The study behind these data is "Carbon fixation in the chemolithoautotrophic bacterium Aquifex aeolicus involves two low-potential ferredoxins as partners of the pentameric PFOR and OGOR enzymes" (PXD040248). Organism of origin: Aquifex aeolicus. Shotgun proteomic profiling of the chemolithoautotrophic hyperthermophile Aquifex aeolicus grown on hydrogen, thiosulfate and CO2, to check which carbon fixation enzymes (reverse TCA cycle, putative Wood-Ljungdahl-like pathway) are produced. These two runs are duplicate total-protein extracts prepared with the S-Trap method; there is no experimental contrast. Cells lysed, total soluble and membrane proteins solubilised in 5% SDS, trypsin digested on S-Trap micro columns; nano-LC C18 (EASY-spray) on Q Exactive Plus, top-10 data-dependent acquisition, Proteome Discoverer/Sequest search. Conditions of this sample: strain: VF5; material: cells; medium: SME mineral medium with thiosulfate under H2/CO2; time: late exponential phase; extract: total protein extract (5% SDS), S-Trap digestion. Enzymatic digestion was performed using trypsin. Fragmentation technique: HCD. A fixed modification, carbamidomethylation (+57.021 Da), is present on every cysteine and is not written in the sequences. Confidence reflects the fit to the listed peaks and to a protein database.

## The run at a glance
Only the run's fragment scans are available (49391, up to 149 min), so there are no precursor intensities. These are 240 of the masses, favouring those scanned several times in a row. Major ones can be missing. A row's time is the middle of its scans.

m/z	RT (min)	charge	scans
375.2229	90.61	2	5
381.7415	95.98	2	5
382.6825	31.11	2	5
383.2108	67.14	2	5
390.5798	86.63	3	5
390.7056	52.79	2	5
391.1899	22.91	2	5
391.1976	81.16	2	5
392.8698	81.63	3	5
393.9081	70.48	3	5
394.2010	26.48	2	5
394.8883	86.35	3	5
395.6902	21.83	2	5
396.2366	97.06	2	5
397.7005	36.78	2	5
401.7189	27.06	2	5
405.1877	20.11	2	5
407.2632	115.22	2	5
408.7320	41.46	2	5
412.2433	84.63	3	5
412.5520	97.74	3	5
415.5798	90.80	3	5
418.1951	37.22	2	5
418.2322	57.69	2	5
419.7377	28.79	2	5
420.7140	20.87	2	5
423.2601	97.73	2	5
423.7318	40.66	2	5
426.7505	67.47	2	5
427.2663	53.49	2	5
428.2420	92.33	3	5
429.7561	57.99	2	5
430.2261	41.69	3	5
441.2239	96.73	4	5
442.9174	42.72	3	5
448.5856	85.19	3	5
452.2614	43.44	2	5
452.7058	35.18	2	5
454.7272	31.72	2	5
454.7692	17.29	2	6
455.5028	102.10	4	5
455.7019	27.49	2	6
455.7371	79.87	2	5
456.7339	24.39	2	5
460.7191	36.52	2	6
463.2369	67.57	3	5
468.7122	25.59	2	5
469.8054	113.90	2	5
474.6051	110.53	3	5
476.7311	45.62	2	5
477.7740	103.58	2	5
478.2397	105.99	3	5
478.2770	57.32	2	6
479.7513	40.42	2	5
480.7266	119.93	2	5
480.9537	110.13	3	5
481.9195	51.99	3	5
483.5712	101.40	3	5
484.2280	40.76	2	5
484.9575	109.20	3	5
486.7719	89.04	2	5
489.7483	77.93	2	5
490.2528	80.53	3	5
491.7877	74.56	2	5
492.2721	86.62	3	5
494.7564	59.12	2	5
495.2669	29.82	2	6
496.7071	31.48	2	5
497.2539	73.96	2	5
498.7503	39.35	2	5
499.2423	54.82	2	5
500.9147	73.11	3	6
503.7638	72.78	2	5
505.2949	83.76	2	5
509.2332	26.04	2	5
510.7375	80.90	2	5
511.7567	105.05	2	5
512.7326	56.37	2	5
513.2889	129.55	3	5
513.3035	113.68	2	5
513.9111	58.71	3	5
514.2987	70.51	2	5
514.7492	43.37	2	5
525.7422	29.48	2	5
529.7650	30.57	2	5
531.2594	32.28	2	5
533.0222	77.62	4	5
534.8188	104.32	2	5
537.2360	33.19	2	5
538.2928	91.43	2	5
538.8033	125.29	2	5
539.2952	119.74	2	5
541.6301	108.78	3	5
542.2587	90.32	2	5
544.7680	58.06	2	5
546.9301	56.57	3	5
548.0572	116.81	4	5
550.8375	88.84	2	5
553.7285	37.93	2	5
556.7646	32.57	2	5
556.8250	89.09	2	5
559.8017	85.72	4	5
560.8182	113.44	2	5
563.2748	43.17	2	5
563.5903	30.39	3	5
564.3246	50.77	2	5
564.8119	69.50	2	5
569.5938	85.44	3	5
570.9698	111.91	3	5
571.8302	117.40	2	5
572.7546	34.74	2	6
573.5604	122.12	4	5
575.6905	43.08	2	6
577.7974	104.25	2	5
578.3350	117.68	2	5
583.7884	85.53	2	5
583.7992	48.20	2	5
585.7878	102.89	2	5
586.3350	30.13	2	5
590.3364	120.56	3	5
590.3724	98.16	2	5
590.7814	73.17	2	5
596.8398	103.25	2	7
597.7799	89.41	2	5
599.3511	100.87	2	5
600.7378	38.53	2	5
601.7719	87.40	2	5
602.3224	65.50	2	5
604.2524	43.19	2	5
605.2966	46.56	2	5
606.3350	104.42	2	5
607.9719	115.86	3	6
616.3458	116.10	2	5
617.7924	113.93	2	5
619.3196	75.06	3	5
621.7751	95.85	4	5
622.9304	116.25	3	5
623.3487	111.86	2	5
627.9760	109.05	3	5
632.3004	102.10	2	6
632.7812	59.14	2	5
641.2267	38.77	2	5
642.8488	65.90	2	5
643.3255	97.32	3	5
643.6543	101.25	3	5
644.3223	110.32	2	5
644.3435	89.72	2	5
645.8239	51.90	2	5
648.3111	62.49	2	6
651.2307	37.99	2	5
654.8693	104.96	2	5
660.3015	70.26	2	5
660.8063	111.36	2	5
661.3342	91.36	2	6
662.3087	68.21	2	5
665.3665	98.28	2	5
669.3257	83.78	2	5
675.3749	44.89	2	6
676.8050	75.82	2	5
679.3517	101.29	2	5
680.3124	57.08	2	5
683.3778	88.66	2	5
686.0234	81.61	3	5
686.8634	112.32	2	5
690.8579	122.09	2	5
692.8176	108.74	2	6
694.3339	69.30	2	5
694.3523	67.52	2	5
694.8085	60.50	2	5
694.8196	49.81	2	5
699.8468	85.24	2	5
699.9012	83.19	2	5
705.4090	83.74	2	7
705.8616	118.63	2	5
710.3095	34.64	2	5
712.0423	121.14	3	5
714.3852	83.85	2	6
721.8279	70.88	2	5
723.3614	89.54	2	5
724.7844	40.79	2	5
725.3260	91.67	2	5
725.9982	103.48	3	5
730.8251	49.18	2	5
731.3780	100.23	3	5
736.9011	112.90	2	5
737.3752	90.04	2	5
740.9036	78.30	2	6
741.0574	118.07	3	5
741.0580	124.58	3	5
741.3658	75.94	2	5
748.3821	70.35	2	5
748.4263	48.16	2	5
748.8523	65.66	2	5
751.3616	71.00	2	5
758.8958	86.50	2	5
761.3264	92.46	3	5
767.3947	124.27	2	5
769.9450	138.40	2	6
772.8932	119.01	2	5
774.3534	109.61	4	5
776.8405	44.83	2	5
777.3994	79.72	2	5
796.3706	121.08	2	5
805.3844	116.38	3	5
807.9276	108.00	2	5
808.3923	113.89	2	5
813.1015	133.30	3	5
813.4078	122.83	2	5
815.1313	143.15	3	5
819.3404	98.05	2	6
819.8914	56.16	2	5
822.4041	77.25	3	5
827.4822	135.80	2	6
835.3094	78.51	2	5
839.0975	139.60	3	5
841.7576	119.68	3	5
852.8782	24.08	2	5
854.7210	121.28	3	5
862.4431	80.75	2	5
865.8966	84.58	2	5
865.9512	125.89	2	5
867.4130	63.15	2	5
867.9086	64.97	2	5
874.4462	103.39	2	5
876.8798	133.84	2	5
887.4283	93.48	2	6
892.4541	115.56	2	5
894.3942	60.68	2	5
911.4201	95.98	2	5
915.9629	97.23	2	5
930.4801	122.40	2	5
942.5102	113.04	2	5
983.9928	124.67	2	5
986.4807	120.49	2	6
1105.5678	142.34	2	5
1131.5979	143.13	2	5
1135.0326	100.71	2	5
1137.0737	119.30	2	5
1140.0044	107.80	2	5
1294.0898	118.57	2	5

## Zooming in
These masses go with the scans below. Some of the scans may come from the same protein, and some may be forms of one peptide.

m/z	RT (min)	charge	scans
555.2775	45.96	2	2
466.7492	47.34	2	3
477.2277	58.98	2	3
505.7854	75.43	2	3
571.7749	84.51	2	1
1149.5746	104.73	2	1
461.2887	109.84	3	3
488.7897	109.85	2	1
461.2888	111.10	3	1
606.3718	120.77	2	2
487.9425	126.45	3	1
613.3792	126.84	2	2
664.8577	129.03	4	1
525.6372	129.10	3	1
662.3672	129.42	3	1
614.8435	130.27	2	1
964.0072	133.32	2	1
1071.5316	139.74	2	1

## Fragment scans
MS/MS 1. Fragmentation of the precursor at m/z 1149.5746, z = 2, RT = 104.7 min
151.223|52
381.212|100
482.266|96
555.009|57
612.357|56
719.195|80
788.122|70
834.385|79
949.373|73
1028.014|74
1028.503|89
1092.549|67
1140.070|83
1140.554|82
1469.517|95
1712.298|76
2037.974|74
Assignments: nothing assigned
Match: no reliable match

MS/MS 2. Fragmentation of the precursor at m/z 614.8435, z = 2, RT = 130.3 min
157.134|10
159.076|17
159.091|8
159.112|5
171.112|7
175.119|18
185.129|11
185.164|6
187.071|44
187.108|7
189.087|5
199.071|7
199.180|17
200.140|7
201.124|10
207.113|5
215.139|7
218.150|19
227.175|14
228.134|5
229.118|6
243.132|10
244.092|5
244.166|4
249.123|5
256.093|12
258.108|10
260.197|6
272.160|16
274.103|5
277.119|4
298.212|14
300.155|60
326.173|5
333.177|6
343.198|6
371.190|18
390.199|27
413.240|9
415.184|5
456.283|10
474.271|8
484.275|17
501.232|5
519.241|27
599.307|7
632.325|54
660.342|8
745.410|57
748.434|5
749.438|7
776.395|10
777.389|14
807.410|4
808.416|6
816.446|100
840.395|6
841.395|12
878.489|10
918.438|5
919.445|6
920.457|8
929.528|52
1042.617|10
Assignments: 218.15 = y2+; 333.18 = y3+; 390.20 = y4+; 519.24 = y5+; 632.33 = y6+; 745.41 = y7+; 816.45 = y8+; 929.53 = y9+; 1042.62 = y10+; 187.07 = b2+; 300.16 = b3+; 413.24 = b4+; 484.28 = b5+; 200.14 = y2-H2O+; 201.12 = y2-NH3+; 501.23 = y5-H2O+; 159.08 = a2+; 272.16 = a3+; 456.28 = a5+; 157.13 = int(LA-CO); 185.13 = int(LA); 199.18 = int(IL-CO); 215.14 = int(EI-CO); 227.18 = int(IL); 243.13 = int(EI); 244.09 = int(GDA); 298.21 = int(ILA); 415.18 = int(LEGD)
Match: GEILAILEGDAK
Est. probability: 99%
Lower-ranked matches: nothing close
From: Probable nicotinate-nucleotide pyrophosphorylase [carboxylating] (nadC, O67029)

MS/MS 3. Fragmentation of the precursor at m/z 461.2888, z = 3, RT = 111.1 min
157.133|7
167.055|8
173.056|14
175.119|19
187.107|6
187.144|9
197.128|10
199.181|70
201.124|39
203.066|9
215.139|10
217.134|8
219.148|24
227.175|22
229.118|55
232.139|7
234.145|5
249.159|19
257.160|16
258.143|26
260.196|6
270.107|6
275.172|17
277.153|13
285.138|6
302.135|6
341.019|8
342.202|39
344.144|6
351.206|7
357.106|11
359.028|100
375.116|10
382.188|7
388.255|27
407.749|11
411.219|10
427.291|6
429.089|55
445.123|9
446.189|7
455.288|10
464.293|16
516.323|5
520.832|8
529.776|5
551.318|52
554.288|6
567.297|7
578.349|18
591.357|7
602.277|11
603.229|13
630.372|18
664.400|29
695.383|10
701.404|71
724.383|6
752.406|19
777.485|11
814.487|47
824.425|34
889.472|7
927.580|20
Assignments: 175.12 = y1+; 516.32 = y4+; 630.37 = y5+; 701.40 = y6+; 351.21 = y6++; 814.49 = y7+; 407.75 = y7++; 927.58 = y8+; 464.29 = y8++; 520.83 = y9++; 578.35 = y10++; 227.18 = b2+; 342.20 = b3+; 455.29 = b4+; 199.18 = a2+; 427.29 = a4+
Match: IIDLLIANVNKR
Est. probability: 99%
Lower-ranked matches: nothing close
From: Chaperone protein ClpB (clpB, O67588)
Probably co-isolated: GDSDVEILYLQK, 3+, precursor 460.57. Ions: 173.06 = b2+; 275.17 = y2+; 375.12 = b4+; 388.26 = y3+; 551.32 = y4+; 603.23 = b6+; 664.40 = y5+; 777.49 = y6+

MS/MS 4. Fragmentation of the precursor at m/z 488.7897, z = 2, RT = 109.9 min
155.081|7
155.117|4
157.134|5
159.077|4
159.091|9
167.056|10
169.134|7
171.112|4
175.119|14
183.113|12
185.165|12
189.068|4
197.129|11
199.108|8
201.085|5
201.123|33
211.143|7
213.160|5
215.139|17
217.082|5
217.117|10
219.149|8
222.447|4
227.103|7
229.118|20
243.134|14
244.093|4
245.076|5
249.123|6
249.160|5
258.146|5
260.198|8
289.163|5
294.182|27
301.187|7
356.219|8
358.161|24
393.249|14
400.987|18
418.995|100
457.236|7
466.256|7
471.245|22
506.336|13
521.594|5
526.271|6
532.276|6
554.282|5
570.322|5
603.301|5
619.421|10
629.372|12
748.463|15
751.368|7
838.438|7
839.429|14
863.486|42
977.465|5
Assignments: 294.18 = y2+; 393.25 = y3+; 506.34 = y4+; 619.42 = y5+; 748.46 = y6+; 863.49 = y7+; 229.12 = b2+; 358.16 = b3+; 471.25 = b4+; 201.12 = a2+; 356.22 = int(EII)
Match: IDEIIVFK
Est. probability: 99%
Lower-ranked matches: nothing close
From: Chaperone protein ClpB (clpB, O67588)

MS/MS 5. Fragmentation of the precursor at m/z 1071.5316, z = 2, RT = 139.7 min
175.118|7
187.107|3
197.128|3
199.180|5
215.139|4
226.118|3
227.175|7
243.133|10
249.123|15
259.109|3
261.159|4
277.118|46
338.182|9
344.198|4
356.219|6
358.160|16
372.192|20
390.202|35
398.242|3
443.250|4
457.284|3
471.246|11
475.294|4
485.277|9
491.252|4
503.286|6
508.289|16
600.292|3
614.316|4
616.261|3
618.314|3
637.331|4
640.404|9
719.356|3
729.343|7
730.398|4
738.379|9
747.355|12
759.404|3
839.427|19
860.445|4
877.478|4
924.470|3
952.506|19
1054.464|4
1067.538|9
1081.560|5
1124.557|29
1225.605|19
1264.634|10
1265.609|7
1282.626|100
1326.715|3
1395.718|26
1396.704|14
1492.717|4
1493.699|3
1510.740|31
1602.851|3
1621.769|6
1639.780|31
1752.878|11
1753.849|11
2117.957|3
Assignments: 175.12 = y1+; 338.18 = y2+; 508.29 = y4+; 637.33 = y5+; 738.38 = y6+; 839.43 = y7+; 952.51 = y8+; 1067.54 = y9+; 1124.56 = y10+; 1225.61 = y11+; 1282.63 = y12+; 1395.72 = y13+; 1510.74 = y14+; 1639.78 = y15+; 1752.88 = y16+; 277.12 = b2+; 390.20 = b3+; 503.29 = b4+; 747.36 = b6+; 860.45 = b7+; 1265.61 = y12-NH3+; 1492.72 = y14-H2O+; 1493.70 = y14-NH3+; 1621.77 = y15-H2O+; 924.47 = y17-H2O++; 259.11 = b2-H2O+; 372.19 = b3-H2O+; 485.28 = b4-H2O+; 614.32 = b5-H2O+; 729.34 = b6-H2O+; 249.12 = a2+; 475.29 = a4+; 719.36 = a6+; 197.13 = int(IT-H2O); 199.18 = int(LL-CO); 215.14 = int(IT); 227.18 = int(LL); 243.13 = int(LE); 261.16 = int(FL); 356.22 = int(LLE); 358.16 = int(LED); 471.25 = int(LLED)
Match: EFLLEDIGTGDITTEGIYR
Est. probability: 99%
Lower-ranked matches: nothing close
From: Probable nicotinate-nucleotide pyrophosphorylase [carboxylating] (nadC, O67029)

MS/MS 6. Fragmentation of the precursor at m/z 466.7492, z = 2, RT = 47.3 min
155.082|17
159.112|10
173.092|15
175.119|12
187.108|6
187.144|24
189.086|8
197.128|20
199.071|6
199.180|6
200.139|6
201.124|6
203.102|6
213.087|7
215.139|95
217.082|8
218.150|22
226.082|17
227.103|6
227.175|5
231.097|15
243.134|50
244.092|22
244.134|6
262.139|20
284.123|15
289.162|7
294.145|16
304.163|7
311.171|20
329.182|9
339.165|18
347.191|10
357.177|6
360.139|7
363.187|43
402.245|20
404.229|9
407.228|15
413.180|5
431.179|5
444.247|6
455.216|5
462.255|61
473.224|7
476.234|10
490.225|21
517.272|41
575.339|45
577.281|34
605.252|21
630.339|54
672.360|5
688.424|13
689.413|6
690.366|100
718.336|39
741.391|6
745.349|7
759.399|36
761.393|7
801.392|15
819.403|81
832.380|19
Assignments: 218.15 = y2+; 347.19 = y3+; 476.23 = y4+; 577.28 = y5+; 690.37 = y6+; 819.40 = y7+; 243.13 = b2+; 200.14 = y2-H2O+; 201.12 = y2-NH3+; 329.18 = y3-H2O+; 672.36 = y6-H2O+; 801.39 = y7-H2O+; 215.14 = a2+; 360.14 = int(TEE); 431.18 = int(TEEA); 473.22 = int(ELTE)
Match: IELTEEAK
Est. probability: 99%
Lower-ranked matches: nothing close
From: Chaperone protein ClpB (clpB, O67588)

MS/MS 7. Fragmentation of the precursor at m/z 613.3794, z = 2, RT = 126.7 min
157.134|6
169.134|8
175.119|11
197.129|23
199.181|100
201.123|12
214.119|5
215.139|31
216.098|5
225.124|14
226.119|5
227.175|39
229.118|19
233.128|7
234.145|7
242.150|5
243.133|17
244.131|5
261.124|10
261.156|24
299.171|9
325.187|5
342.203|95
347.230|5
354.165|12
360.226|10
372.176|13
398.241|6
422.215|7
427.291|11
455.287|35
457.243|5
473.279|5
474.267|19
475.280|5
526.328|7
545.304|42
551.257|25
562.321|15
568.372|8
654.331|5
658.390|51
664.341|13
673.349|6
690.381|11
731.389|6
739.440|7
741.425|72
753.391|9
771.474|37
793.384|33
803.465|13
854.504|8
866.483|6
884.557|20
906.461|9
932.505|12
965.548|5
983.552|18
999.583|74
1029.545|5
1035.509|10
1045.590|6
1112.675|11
Relative to scan 3, this peptide measures about 156.10 Da lighter. Shared peaks include scan 3's b2+, b3+ and b4+. Moved by the same mass: that scan's y4+ to 360.23 (y3+ here), y5+ to 474.27 (y4+ here), y6+ to 545.30 (y5+ here), y7+ to 658.39 (y6+ here), y8+ to 771.47 (y7+ here).
Assignments: 261.16 = y2+; 360.23 = y3+; 474.27 = y4+; 545.30 = y5+; 658.39 = y6+; 771.47 = y7+; 884.56 = y8+; 999.58 = y9+; 1112.68 = y10+; 227.18 = b2+; 342.20 = b3+; 455.29 = b4+; 568.37 = b5+; 244.13 = y2-NH3+; 457.24 = y4-NH3+; 199.18 = a2+; 427.29 = a4+; 201.12 = int(ID-CO); 214.12 = int(NV); 229.12 = int(ID); 299.17 = int(IAN); 398.24 = int(IANV)
Match: IIDLLIANVNK
Est. probability: 99%
Lower-ranked matches: nothing close
From: Chaperone protein ClpB (clpB, O67588)

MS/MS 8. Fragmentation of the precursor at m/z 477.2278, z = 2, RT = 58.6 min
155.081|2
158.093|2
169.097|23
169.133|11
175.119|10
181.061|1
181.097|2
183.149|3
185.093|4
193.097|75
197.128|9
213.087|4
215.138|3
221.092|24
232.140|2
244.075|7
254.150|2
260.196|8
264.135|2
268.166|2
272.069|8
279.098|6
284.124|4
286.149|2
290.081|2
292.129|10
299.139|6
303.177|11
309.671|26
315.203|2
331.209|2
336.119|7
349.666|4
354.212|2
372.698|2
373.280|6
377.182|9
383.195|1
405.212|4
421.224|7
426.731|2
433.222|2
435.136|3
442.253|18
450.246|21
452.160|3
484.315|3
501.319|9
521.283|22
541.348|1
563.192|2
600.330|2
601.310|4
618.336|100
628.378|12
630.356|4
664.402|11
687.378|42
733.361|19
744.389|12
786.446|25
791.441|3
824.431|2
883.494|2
Assignments: 175.12 = y1+; 303.18 = y3+; 450.25 = y4+; 521.28 = y5+; 618.34 = y6+; 309.67 = y6++; 733.36 = y7+; 221.09 = b2+; 336.12 = b3+; 158.09 = y1-NH3+; 286.15 = y3-NH3+; 433.22 = y4-NH3+; 601.31 = y6-NH3+; 193.10 = a2+; 169.10 = int(PA); 185.09 = int(DP-CO); 213.09 = int(DP); 279.10 = int(YD); 284.12 = int(DPA)
Match: GYDPAFGAR
Est. probability: 99%
Lower-ranked matches: nothing close
From: Chaperone protein ClpB (clpB, O67588)

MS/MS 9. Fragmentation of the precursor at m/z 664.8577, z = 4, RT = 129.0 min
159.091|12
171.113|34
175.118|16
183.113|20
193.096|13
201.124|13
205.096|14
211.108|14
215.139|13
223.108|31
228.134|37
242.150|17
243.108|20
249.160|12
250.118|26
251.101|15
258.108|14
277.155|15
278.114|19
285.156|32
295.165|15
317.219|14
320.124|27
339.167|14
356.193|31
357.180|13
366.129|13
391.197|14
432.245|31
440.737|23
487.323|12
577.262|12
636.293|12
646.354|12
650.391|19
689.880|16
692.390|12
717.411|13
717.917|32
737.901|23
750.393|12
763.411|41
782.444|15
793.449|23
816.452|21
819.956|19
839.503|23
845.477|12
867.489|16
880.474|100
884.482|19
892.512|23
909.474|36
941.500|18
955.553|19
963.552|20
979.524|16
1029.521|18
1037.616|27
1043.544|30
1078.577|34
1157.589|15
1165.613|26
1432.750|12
Assignments: nothing assigned
Match: no confident match

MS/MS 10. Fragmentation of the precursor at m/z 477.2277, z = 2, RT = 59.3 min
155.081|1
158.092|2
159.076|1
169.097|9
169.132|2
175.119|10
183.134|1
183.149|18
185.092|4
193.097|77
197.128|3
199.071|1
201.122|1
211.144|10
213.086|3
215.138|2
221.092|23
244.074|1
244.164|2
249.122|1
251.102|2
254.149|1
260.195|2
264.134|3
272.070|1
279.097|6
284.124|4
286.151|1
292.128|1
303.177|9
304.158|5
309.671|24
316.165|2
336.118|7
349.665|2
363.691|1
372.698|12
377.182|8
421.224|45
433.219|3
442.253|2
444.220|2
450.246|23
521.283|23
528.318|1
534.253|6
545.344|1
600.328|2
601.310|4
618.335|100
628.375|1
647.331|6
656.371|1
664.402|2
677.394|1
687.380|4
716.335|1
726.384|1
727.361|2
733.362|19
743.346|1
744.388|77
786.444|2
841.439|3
The same precursor as scan 8. Recurring here: scan 8's b3+, y1+, y3+, y4+, y5+, y6+, y6++ and y7+.
Assignments: 175.12 = y1+; 303.18 = y3+; 450.25 = y4+; 521.28 = y5+; 618.34 = y6+; 309.67 = y6++; 733.36 = y7+; 221.09 = b2+; 336.12 = b3+; 158.09 = y1-NH3+; 286.15 = y3-NH3+; 433.22 = y4-NH3+; 601.31 = y6-NH3+; 716.34 = y7-NH3+; 193.10 = a2+; 169.10 = int(PA); 185.09 = int(DP-CO); 213.09 = int(DP); 251.10 = int(YD-CO); 279.10 = int(YD); 284.12 = int(DPA); 316.17 = int(PAF); 444.22 = int(PAFGA)
Match: GYDPAFGAR
Est. probability: 99%
Lower-ranked matches: nothing close
From: Chaperone protein ClpB (clpB, O67588)

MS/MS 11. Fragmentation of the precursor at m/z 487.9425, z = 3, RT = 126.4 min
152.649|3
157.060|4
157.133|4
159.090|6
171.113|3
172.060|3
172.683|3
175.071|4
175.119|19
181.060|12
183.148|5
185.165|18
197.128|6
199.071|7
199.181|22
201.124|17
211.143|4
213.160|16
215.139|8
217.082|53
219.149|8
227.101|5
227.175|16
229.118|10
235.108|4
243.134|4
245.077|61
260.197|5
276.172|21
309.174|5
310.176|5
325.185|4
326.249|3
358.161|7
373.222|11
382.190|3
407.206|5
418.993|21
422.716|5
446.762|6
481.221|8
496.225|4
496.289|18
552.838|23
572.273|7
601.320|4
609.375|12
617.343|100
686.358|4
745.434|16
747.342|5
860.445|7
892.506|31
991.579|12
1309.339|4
Assignments: 175.12 = y1+; 407.21 = y3+; 617.34 = y5+; 309.17 = y5++; 745.43 = y6+; 373.22 = y6++; 892.51 = y7+; 446.76 = y7++; 991.58 = y8+; 496.29 = y8++; 552.84 = y9++; 609.38 = y10++; 245.08 = b2+; 358.16 = b3+; 217.08 = a2+; 183.15 = int(PL-CO); 185.17 = int(IV-CO); 197.13 = int(LT-H2O); 199.18 = int(II-CO); 211.14 = int(PL); 213.16 = int(IV); 215.14 = int(LT); 227.18 = int(II); 243.13 = int(EI); 276.17 = int(FK)
Match: DEIIVFKPLTMR
Est. probability: 99%
Lower-ranked matches: nothing close
From: Chaperone protein ClpB (clpB, O67588)

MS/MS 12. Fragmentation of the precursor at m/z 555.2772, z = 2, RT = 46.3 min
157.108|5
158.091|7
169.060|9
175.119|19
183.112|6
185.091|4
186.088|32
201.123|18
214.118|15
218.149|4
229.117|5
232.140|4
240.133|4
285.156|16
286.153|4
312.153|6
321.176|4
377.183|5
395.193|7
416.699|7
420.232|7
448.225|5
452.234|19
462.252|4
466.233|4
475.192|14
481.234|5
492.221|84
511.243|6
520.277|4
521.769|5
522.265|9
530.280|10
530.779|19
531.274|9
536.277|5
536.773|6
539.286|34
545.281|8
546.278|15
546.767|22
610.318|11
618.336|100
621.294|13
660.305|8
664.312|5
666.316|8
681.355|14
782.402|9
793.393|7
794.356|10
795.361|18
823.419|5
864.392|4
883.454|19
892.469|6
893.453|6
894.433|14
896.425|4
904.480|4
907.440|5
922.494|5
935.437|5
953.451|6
Compared with scan 8, the neutral mass is about 156.10 Da heavier. Shared peaks include scan 8's y1+ and y6+. Shifted by that mass: scan 8's b3+ to 492.22 (b4+ here).
Assignments: 175.12 = y1+; 618.34 = y6+; 896.43 = y8+; 953.45 = y9+; 492.22 = b4+; 660.31 = b6+; 864.39 = b8+; 935.44 = b9+; 157.11 = y1-H2O+; 158.09 = y1-NH3+; 286.15 = y3-NH3+; 475.19 = b4-NH3+; 395.19 = b7-H2O++; 907.44 = a9+; 546.28 = prec-H2O++; 546.77 = prec-NH3++
Match: RGYDPAFGAR
Est. probability: 99%
Lower-ranked matches: nothing close
From: Chaperone protein ClpB (clpB, O67588)

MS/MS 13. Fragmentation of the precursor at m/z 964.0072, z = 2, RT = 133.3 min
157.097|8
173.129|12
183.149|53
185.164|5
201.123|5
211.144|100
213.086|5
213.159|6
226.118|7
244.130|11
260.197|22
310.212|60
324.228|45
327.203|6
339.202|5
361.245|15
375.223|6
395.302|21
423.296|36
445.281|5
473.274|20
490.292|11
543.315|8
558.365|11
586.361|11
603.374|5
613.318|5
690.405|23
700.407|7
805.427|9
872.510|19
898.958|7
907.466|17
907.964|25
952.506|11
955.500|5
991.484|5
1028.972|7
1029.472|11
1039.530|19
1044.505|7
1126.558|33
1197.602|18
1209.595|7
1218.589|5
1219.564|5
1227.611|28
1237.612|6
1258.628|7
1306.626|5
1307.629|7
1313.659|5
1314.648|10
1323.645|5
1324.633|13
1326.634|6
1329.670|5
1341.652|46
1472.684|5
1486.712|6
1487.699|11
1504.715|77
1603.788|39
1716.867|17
Assignments: 260.20 = y2+; 361.25 = y3+; 490.29 = y4+; 603.37 = y5+; 690.41 = y6+; 805.43 = y7+; 952.51 = y8+; 1039.53 = y9+; 1126.56 = y10+; 1227.61 = y11+; 1341.65 = y12+; 1504.72 = y13+; 1603.79 = y14+; 1716.87 = y15+; 907.47 = y16++; 211.14 = b2+; 324.23 = b3+; 423.30 = b4+; 586.36 = b5+; 700.41 = b6+; 1237.61 = b11+; 1324.63 = b12+; 1209.60 = y11-H2O+; 1323.65 = y12-H2O+; 1486.71 = y13-H2O+; 1487.70 = y13-NH3+; 898.96 = y16-NH3++; 1306.63 = b12-H2O+; 1307.63 = b12-NH3+; 183.15 = a2+; 395.30 = a4+; 558.37 = a5+; 955.50 = prec-NH3++; 173.13 = int(SL-CO); 185.16 = int(IV-CO); 201.12 = int(SL); 213.16 = int(IV); 310.21 = int(PIV); 473.27 = int(PIVY); 907.96 = y16++ iso1
Match: IPIVYNTSSFDSLETLK
Est. probability: 99%
Lower-ranked matches: nothing close
From: Radical SAM core domain-containing protein (aq_729, O66941)
Probably co-isolated: GVSIGGYGELHYINNPDNDPSSIIDLK, 3+, precursor 963.14. Ions: 157.10 = b2+; 244.13 = b3+; 375.22 = y3+; 872.51 = y8+; 1313.66 = y12+

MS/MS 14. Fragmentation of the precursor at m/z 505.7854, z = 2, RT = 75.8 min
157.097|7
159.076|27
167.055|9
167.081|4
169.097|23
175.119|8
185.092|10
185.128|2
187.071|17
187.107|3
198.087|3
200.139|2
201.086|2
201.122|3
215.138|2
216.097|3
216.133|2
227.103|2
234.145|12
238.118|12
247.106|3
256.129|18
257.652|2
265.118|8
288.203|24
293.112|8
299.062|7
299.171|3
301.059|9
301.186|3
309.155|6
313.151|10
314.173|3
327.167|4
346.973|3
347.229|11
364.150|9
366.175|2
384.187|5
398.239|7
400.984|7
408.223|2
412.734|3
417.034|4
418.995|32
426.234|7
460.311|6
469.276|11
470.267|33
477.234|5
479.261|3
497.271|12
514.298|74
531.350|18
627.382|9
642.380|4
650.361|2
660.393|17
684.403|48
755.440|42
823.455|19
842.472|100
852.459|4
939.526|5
Assignments: nothing assigned
Match: none found

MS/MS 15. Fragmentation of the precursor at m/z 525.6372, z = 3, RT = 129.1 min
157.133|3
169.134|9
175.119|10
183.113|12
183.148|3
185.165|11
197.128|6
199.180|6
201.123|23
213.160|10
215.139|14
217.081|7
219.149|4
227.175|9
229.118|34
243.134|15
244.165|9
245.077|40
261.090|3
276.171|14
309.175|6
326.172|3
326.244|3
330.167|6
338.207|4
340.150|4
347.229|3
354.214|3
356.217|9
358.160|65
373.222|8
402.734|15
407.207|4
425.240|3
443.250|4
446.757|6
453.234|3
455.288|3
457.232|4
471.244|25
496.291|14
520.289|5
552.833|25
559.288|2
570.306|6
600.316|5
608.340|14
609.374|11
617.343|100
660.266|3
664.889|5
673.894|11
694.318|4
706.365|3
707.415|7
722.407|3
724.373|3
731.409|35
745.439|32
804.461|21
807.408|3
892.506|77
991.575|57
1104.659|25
Against scan 11, this peptide measures about 113.08 Da heavier. Shared peaks include that scan's y6+, y6++, y7+, y7++, y8+, y8++, y9++ and y10++. Moved by the same mass: scan 11's b2+ to 358.16 (b3+ here), b3+ to 471.24 (b4+ here).
Assignments: 175.12 = y1+; 407.21 = y3+; 520.29 = y4+; 617.34 = y5+; 309.18 = y5++; 745.44 = y6+; 373.22 = y6++; 892.51 = y7+; 446.76 = y7++; 991.58 = y8+; 496.29 = y8++; 1104.66 = y9+; 552.83 = y9++; 609.37 = y10++; 673.89 = y11++; 731.41 = y12++; 229.12 = b2+; 358.16 = b3+; 471.24 = b4+; 600.32 = y5-NH3+; 664.89 = y11-H2O++; 722.41 = y12-H2O++; 340.15 = b3-H2O+; 453.23 = b4-H2O+; 201.12 = a2+; 330.17 = a3+; 443.25 = a4+; 185.17 = int(IV-CO); 197.13 = int(LT-H2O); 199.18 = int(II-CO); 213.16 = int(IV); 215.14 = int(LT); 217.08 = int(DE-CO); 227.18 = int(II); 243.13 = int(EI); 245.08 = int(DE); 276.17 = int(FK); 326.24 = int(IIV); 338.21 = int(EII-H2O); 356.22 = int(EII); 455.29 = int(EIIV)
Match: IDEIIVFKPLTMR
Est. probability: 99%
Lower-ranked matches: nothing close
From: Chaperone protein ClpB (clpB, O67588)

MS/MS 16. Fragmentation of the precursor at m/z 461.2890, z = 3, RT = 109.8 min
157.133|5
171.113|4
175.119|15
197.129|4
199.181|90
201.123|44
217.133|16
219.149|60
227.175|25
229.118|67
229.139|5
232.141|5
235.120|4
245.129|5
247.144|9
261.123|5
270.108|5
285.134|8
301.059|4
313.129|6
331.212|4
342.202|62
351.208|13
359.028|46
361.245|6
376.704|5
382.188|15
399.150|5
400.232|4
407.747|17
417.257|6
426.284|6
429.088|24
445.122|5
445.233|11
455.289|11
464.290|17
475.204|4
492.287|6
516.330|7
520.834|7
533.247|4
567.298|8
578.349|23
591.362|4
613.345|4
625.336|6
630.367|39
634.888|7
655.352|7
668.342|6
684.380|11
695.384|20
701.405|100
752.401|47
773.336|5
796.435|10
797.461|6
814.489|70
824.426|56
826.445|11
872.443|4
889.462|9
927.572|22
Same precursor as scan 3. The peaks in common include that scan's y6+, y6++, y7+, y7++, y8+, y8++, y9++ and y10++.
Assignments: 175.12 = y1+; 417.26 = y3+; 516.33 = y4+; 630.37 = y5+; 701.41 = y6+; 351.21 = y6++; 814.49 = y7+; 407.75 = y7++; 927.57 = y8+; 464.29 = y8++; 520.83 = y9++; 578.35 = y10++; 634.89 = y11++; 227.18 = b2+; 342.20 = b3+; 455.29 = b4+; 400.23 = y3-NH3+; 613.35 = y5-NH3+; 684.38 = y6-NH3+; 797.46 = y7-NH3+; 199.18 = a2+; 201.12 = int(ID-CO); 229.12 = int(ID)
Match: IIDLLIANVNKR
Est. probability: 99%
Lower-ranked matches: nothing close
From: Chaperone protein ClpB (clpB, O67588)
Probably co-isolated: FVPFHPYMTLK, 3+, precursor 460.58. Ions: 247.14 = b2+; 361.25 = y3+; 492.29 = y4+; 655.35 = y5+; 752.40 = y6+; 889.46 = y7+

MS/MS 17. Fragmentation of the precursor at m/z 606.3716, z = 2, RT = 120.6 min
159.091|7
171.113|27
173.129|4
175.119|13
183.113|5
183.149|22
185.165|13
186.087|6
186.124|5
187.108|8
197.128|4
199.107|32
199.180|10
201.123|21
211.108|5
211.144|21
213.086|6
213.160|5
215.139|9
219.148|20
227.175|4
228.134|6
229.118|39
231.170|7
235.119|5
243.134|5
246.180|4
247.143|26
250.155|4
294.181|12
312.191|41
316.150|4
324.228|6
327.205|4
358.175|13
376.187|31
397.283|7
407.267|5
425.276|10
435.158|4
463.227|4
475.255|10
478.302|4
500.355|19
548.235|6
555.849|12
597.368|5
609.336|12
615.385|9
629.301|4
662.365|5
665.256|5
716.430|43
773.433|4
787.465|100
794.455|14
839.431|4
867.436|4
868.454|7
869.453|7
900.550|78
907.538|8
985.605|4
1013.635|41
Assignments: 175.12 = y1+; 500.36 = y4+; 615.39 = y5+; 716.43 = y6+; 787.47 = y7+; 900.55 = y8+; 1013.64 = y9+; 555.85 = y10++; 199.11 = b2+; 312.19 = b3+; 425.28 = b4+; 294.18 = b3-H2O+; 407.27 = b4-H2O+; 478.30 = b5-H2O+; 171.11 = a2+; 397.28 = a4+; 183.15 = int(PL-CO); 185.17 = int(VI-CO); 199.18 = int(LL-CO); 211.14 = int(PL); 213.16 = int(VI); 227.18 = int(LL); 316.15 = int(TDV); 324.23 = int(PLL)
Match: TPLLATDVIIR
Est. probability: 99%
Lower-ranked matches: nothing close
From: 8-OXO-dGTPase domain (MutT domain) (mutT, O67435)
Probably co-isolated: IGTM[Oxidation]EVESALVSHPDVAEAAVIGKPHEVK, 5+, precursor 606.72. Ions: 246.18 = y2+; 548.24 = b5+; 609.34 = y5+; 794.46 = y7+; 907.54 = y8+

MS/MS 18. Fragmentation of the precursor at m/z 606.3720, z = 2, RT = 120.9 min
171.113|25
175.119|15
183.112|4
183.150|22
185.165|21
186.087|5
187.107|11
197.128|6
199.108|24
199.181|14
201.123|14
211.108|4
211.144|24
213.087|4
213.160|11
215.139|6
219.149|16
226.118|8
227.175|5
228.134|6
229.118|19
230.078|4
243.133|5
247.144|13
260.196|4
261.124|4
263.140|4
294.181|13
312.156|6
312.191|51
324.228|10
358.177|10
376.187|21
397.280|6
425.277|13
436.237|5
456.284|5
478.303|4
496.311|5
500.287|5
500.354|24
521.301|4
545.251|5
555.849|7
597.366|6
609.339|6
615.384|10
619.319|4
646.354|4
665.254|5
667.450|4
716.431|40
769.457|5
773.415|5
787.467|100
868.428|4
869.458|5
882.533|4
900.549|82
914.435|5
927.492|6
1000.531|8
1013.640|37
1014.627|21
The same precursor as scan 17 and at about the same time. Recurring here: that scan's y1+, y4+, y5+, y6+, y7+, y8+, y9+ and y10++.
Assignments: 175.12 = y1+; 500.35 = y4+; 615.38 = y5+; 716.43 = y6+; 787.47 = y7+; 900.55 = y8+; 1013.64 = y9+; 555.85 = y10++; 199.11 = b2+; 312.19 = b3+; 425.28 = b4+; 496.31 = b5+; 597.37 = b6+; 769.46 = y7-H2O+; 882.53 = y8-H2O+; 294.18 = b3-H2O+; 478.30 = b5-H2O+; 171.11 = a2+; 397.28 = a4+; 183.15 = int(PL-CO); 185.17 = int(VI-CO); 199.18 = int(LL-CO); 211.14 = int(PL); 213.16 = int(VI); 227.18 = int(LL); 324.23 = int(PLL)
Match: TPLLATDVIIR
Est. probability: 99%
Lower-ranked matches: nothing close
From: 8-OXO-dGTPase domain (MutT domain) (mutT, O67435)

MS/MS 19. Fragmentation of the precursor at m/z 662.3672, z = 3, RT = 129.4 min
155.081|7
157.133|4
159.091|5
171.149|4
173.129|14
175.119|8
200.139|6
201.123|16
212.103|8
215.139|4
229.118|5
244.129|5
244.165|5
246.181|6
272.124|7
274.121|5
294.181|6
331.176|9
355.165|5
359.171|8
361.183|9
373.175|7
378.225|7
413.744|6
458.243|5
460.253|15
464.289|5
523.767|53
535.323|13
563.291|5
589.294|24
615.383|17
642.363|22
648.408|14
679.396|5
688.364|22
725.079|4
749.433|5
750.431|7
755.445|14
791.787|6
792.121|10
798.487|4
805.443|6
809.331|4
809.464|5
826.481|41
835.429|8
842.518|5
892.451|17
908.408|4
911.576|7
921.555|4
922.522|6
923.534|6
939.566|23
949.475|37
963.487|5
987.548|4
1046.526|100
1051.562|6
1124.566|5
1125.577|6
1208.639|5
Assignments: 175.12 = y1+; 361.18 = y3+; 460.25 = y4+; 589.29 = y5+; 688.36 = y6+; 835.43 = y7+; 892.45 = y8+; 949.48 = y9+; 1046.53 = y10+; 523.77 = y10++; 642.36 = b6+; 755.45 = b7+; 378.23 = b7++; 826.48 = b8+; 413.74 = b8++; 939.57 = b9+; 921.56 = b9-H2O+; 798.49 = a8+; 911.58 = a9+; 155.08 = int(PG); 201.12 = int(VE-CO); 212.10 = int(PGG); 229.12 = int(VE); 294.18 = int(PPV); 359.17 = int(PGGF); 458.24 = int(PGGFV); 464.29 = int(PPVGL); 535.32 = int(PPVGLA)
Match: KYPPVGLALPGGFVEVGER
Est. probability: 99%
Lower-ranked matches: nothing close
From: 8-OXO-dGTPase domain (MutT domain) (mutT, O67435)

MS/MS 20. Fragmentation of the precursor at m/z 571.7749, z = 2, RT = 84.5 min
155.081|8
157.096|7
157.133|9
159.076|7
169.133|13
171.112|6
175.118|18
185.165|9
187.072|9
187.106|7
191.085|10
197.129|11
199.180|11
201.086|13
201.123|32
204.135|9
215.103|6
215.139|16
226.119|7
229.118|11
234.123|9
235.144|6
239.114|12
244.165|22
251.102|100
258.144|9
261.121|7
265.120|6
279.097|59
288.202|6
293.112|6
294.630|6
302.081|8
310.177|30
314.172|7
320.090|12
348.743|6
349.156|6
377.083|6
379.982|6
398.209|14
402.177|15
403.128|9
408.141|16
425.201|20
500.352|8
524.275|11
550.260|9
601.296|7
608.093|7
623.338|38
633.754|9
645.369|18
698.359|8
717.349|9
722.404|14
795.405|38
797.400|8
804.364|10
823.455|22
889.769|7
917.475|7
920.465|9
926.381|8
Assignments: 310.18 = y2+; 425.20 = y3+; 524.28 = y4+; 623.34 = y5+; 722.40 = y6+; 823.46 = y7+; 320.09 = b3+; 302.08 = b3-H2O+; 403.13 = b4-H2O+
Match: DGM[Oxidation]TVVVDYK
Est. probability: 99%
Lower-ranked matches: nothing close
From: Chaperone protein ClpB (clpB, O67588)

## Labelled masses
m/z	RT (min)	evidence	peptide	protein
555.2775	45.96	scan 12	RGYDPAFGAR	clpB
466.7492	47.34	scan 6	IELTEEAK	clpB
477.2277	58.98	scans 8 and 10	GYDPAFGAR	clpB
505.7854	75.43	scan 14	not assigned	-
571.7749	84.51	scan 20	DGM[Oxidation]TVVVDYK	clpB
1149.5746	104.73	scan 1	not assigned	-
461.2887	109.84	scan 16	IIDLLIANVNKR	clpB
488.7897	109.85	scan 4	IDEIIVFK	clpB
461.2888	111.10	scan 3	IIDLLIANVNKR	clpB
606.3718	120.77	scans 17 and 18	TPLLATDVIIR	mutT
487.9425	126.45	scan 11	DEIIVFKPLTMR	clpB
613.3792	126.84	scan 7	IIDLLIANVNK	clpB
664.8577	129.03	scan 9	not assigned	-
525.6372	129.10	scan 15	IDEIIVFKPLTMR	clpB
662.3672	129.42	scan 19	KYPPVGLALPGGFVEVGER	mutT
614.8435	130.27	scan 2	GEILAILEGDAK	nadC
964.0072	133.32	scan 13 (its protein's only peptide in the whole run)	IPIVYNTSSFDSLETLK	Radical SAM core domain-containing protein (O66941) (rests on one peptide)
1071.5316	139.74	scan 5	EFLLEDIGTGDITTEGIYR	nadC

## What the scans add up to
- Scans 2 and 5: 2 peptides of Probable nicotinate-nucleotide pyrophosphorylase [carboxylating] (nadC, O67029). These scans cover residues 12-30 and 77-88 of its 274 residues.
- Scans 3, 4, 6, 7, 8, 10, 11, 12, 15, 16 and 20: 9 peptides of Chaperone protein ClpB (clpB, O67588). These scans cover residues 885-897, 902-913, 921-928, 934-943 and 968-977 of its 1006 residues.
- Scans 17, 18 and 19: 2 peptides of 8-OXO-dGTPase domain (MutT domain) (mutT, O67435). These scans cover residues 7-17 and 33-51 of its 139 residues.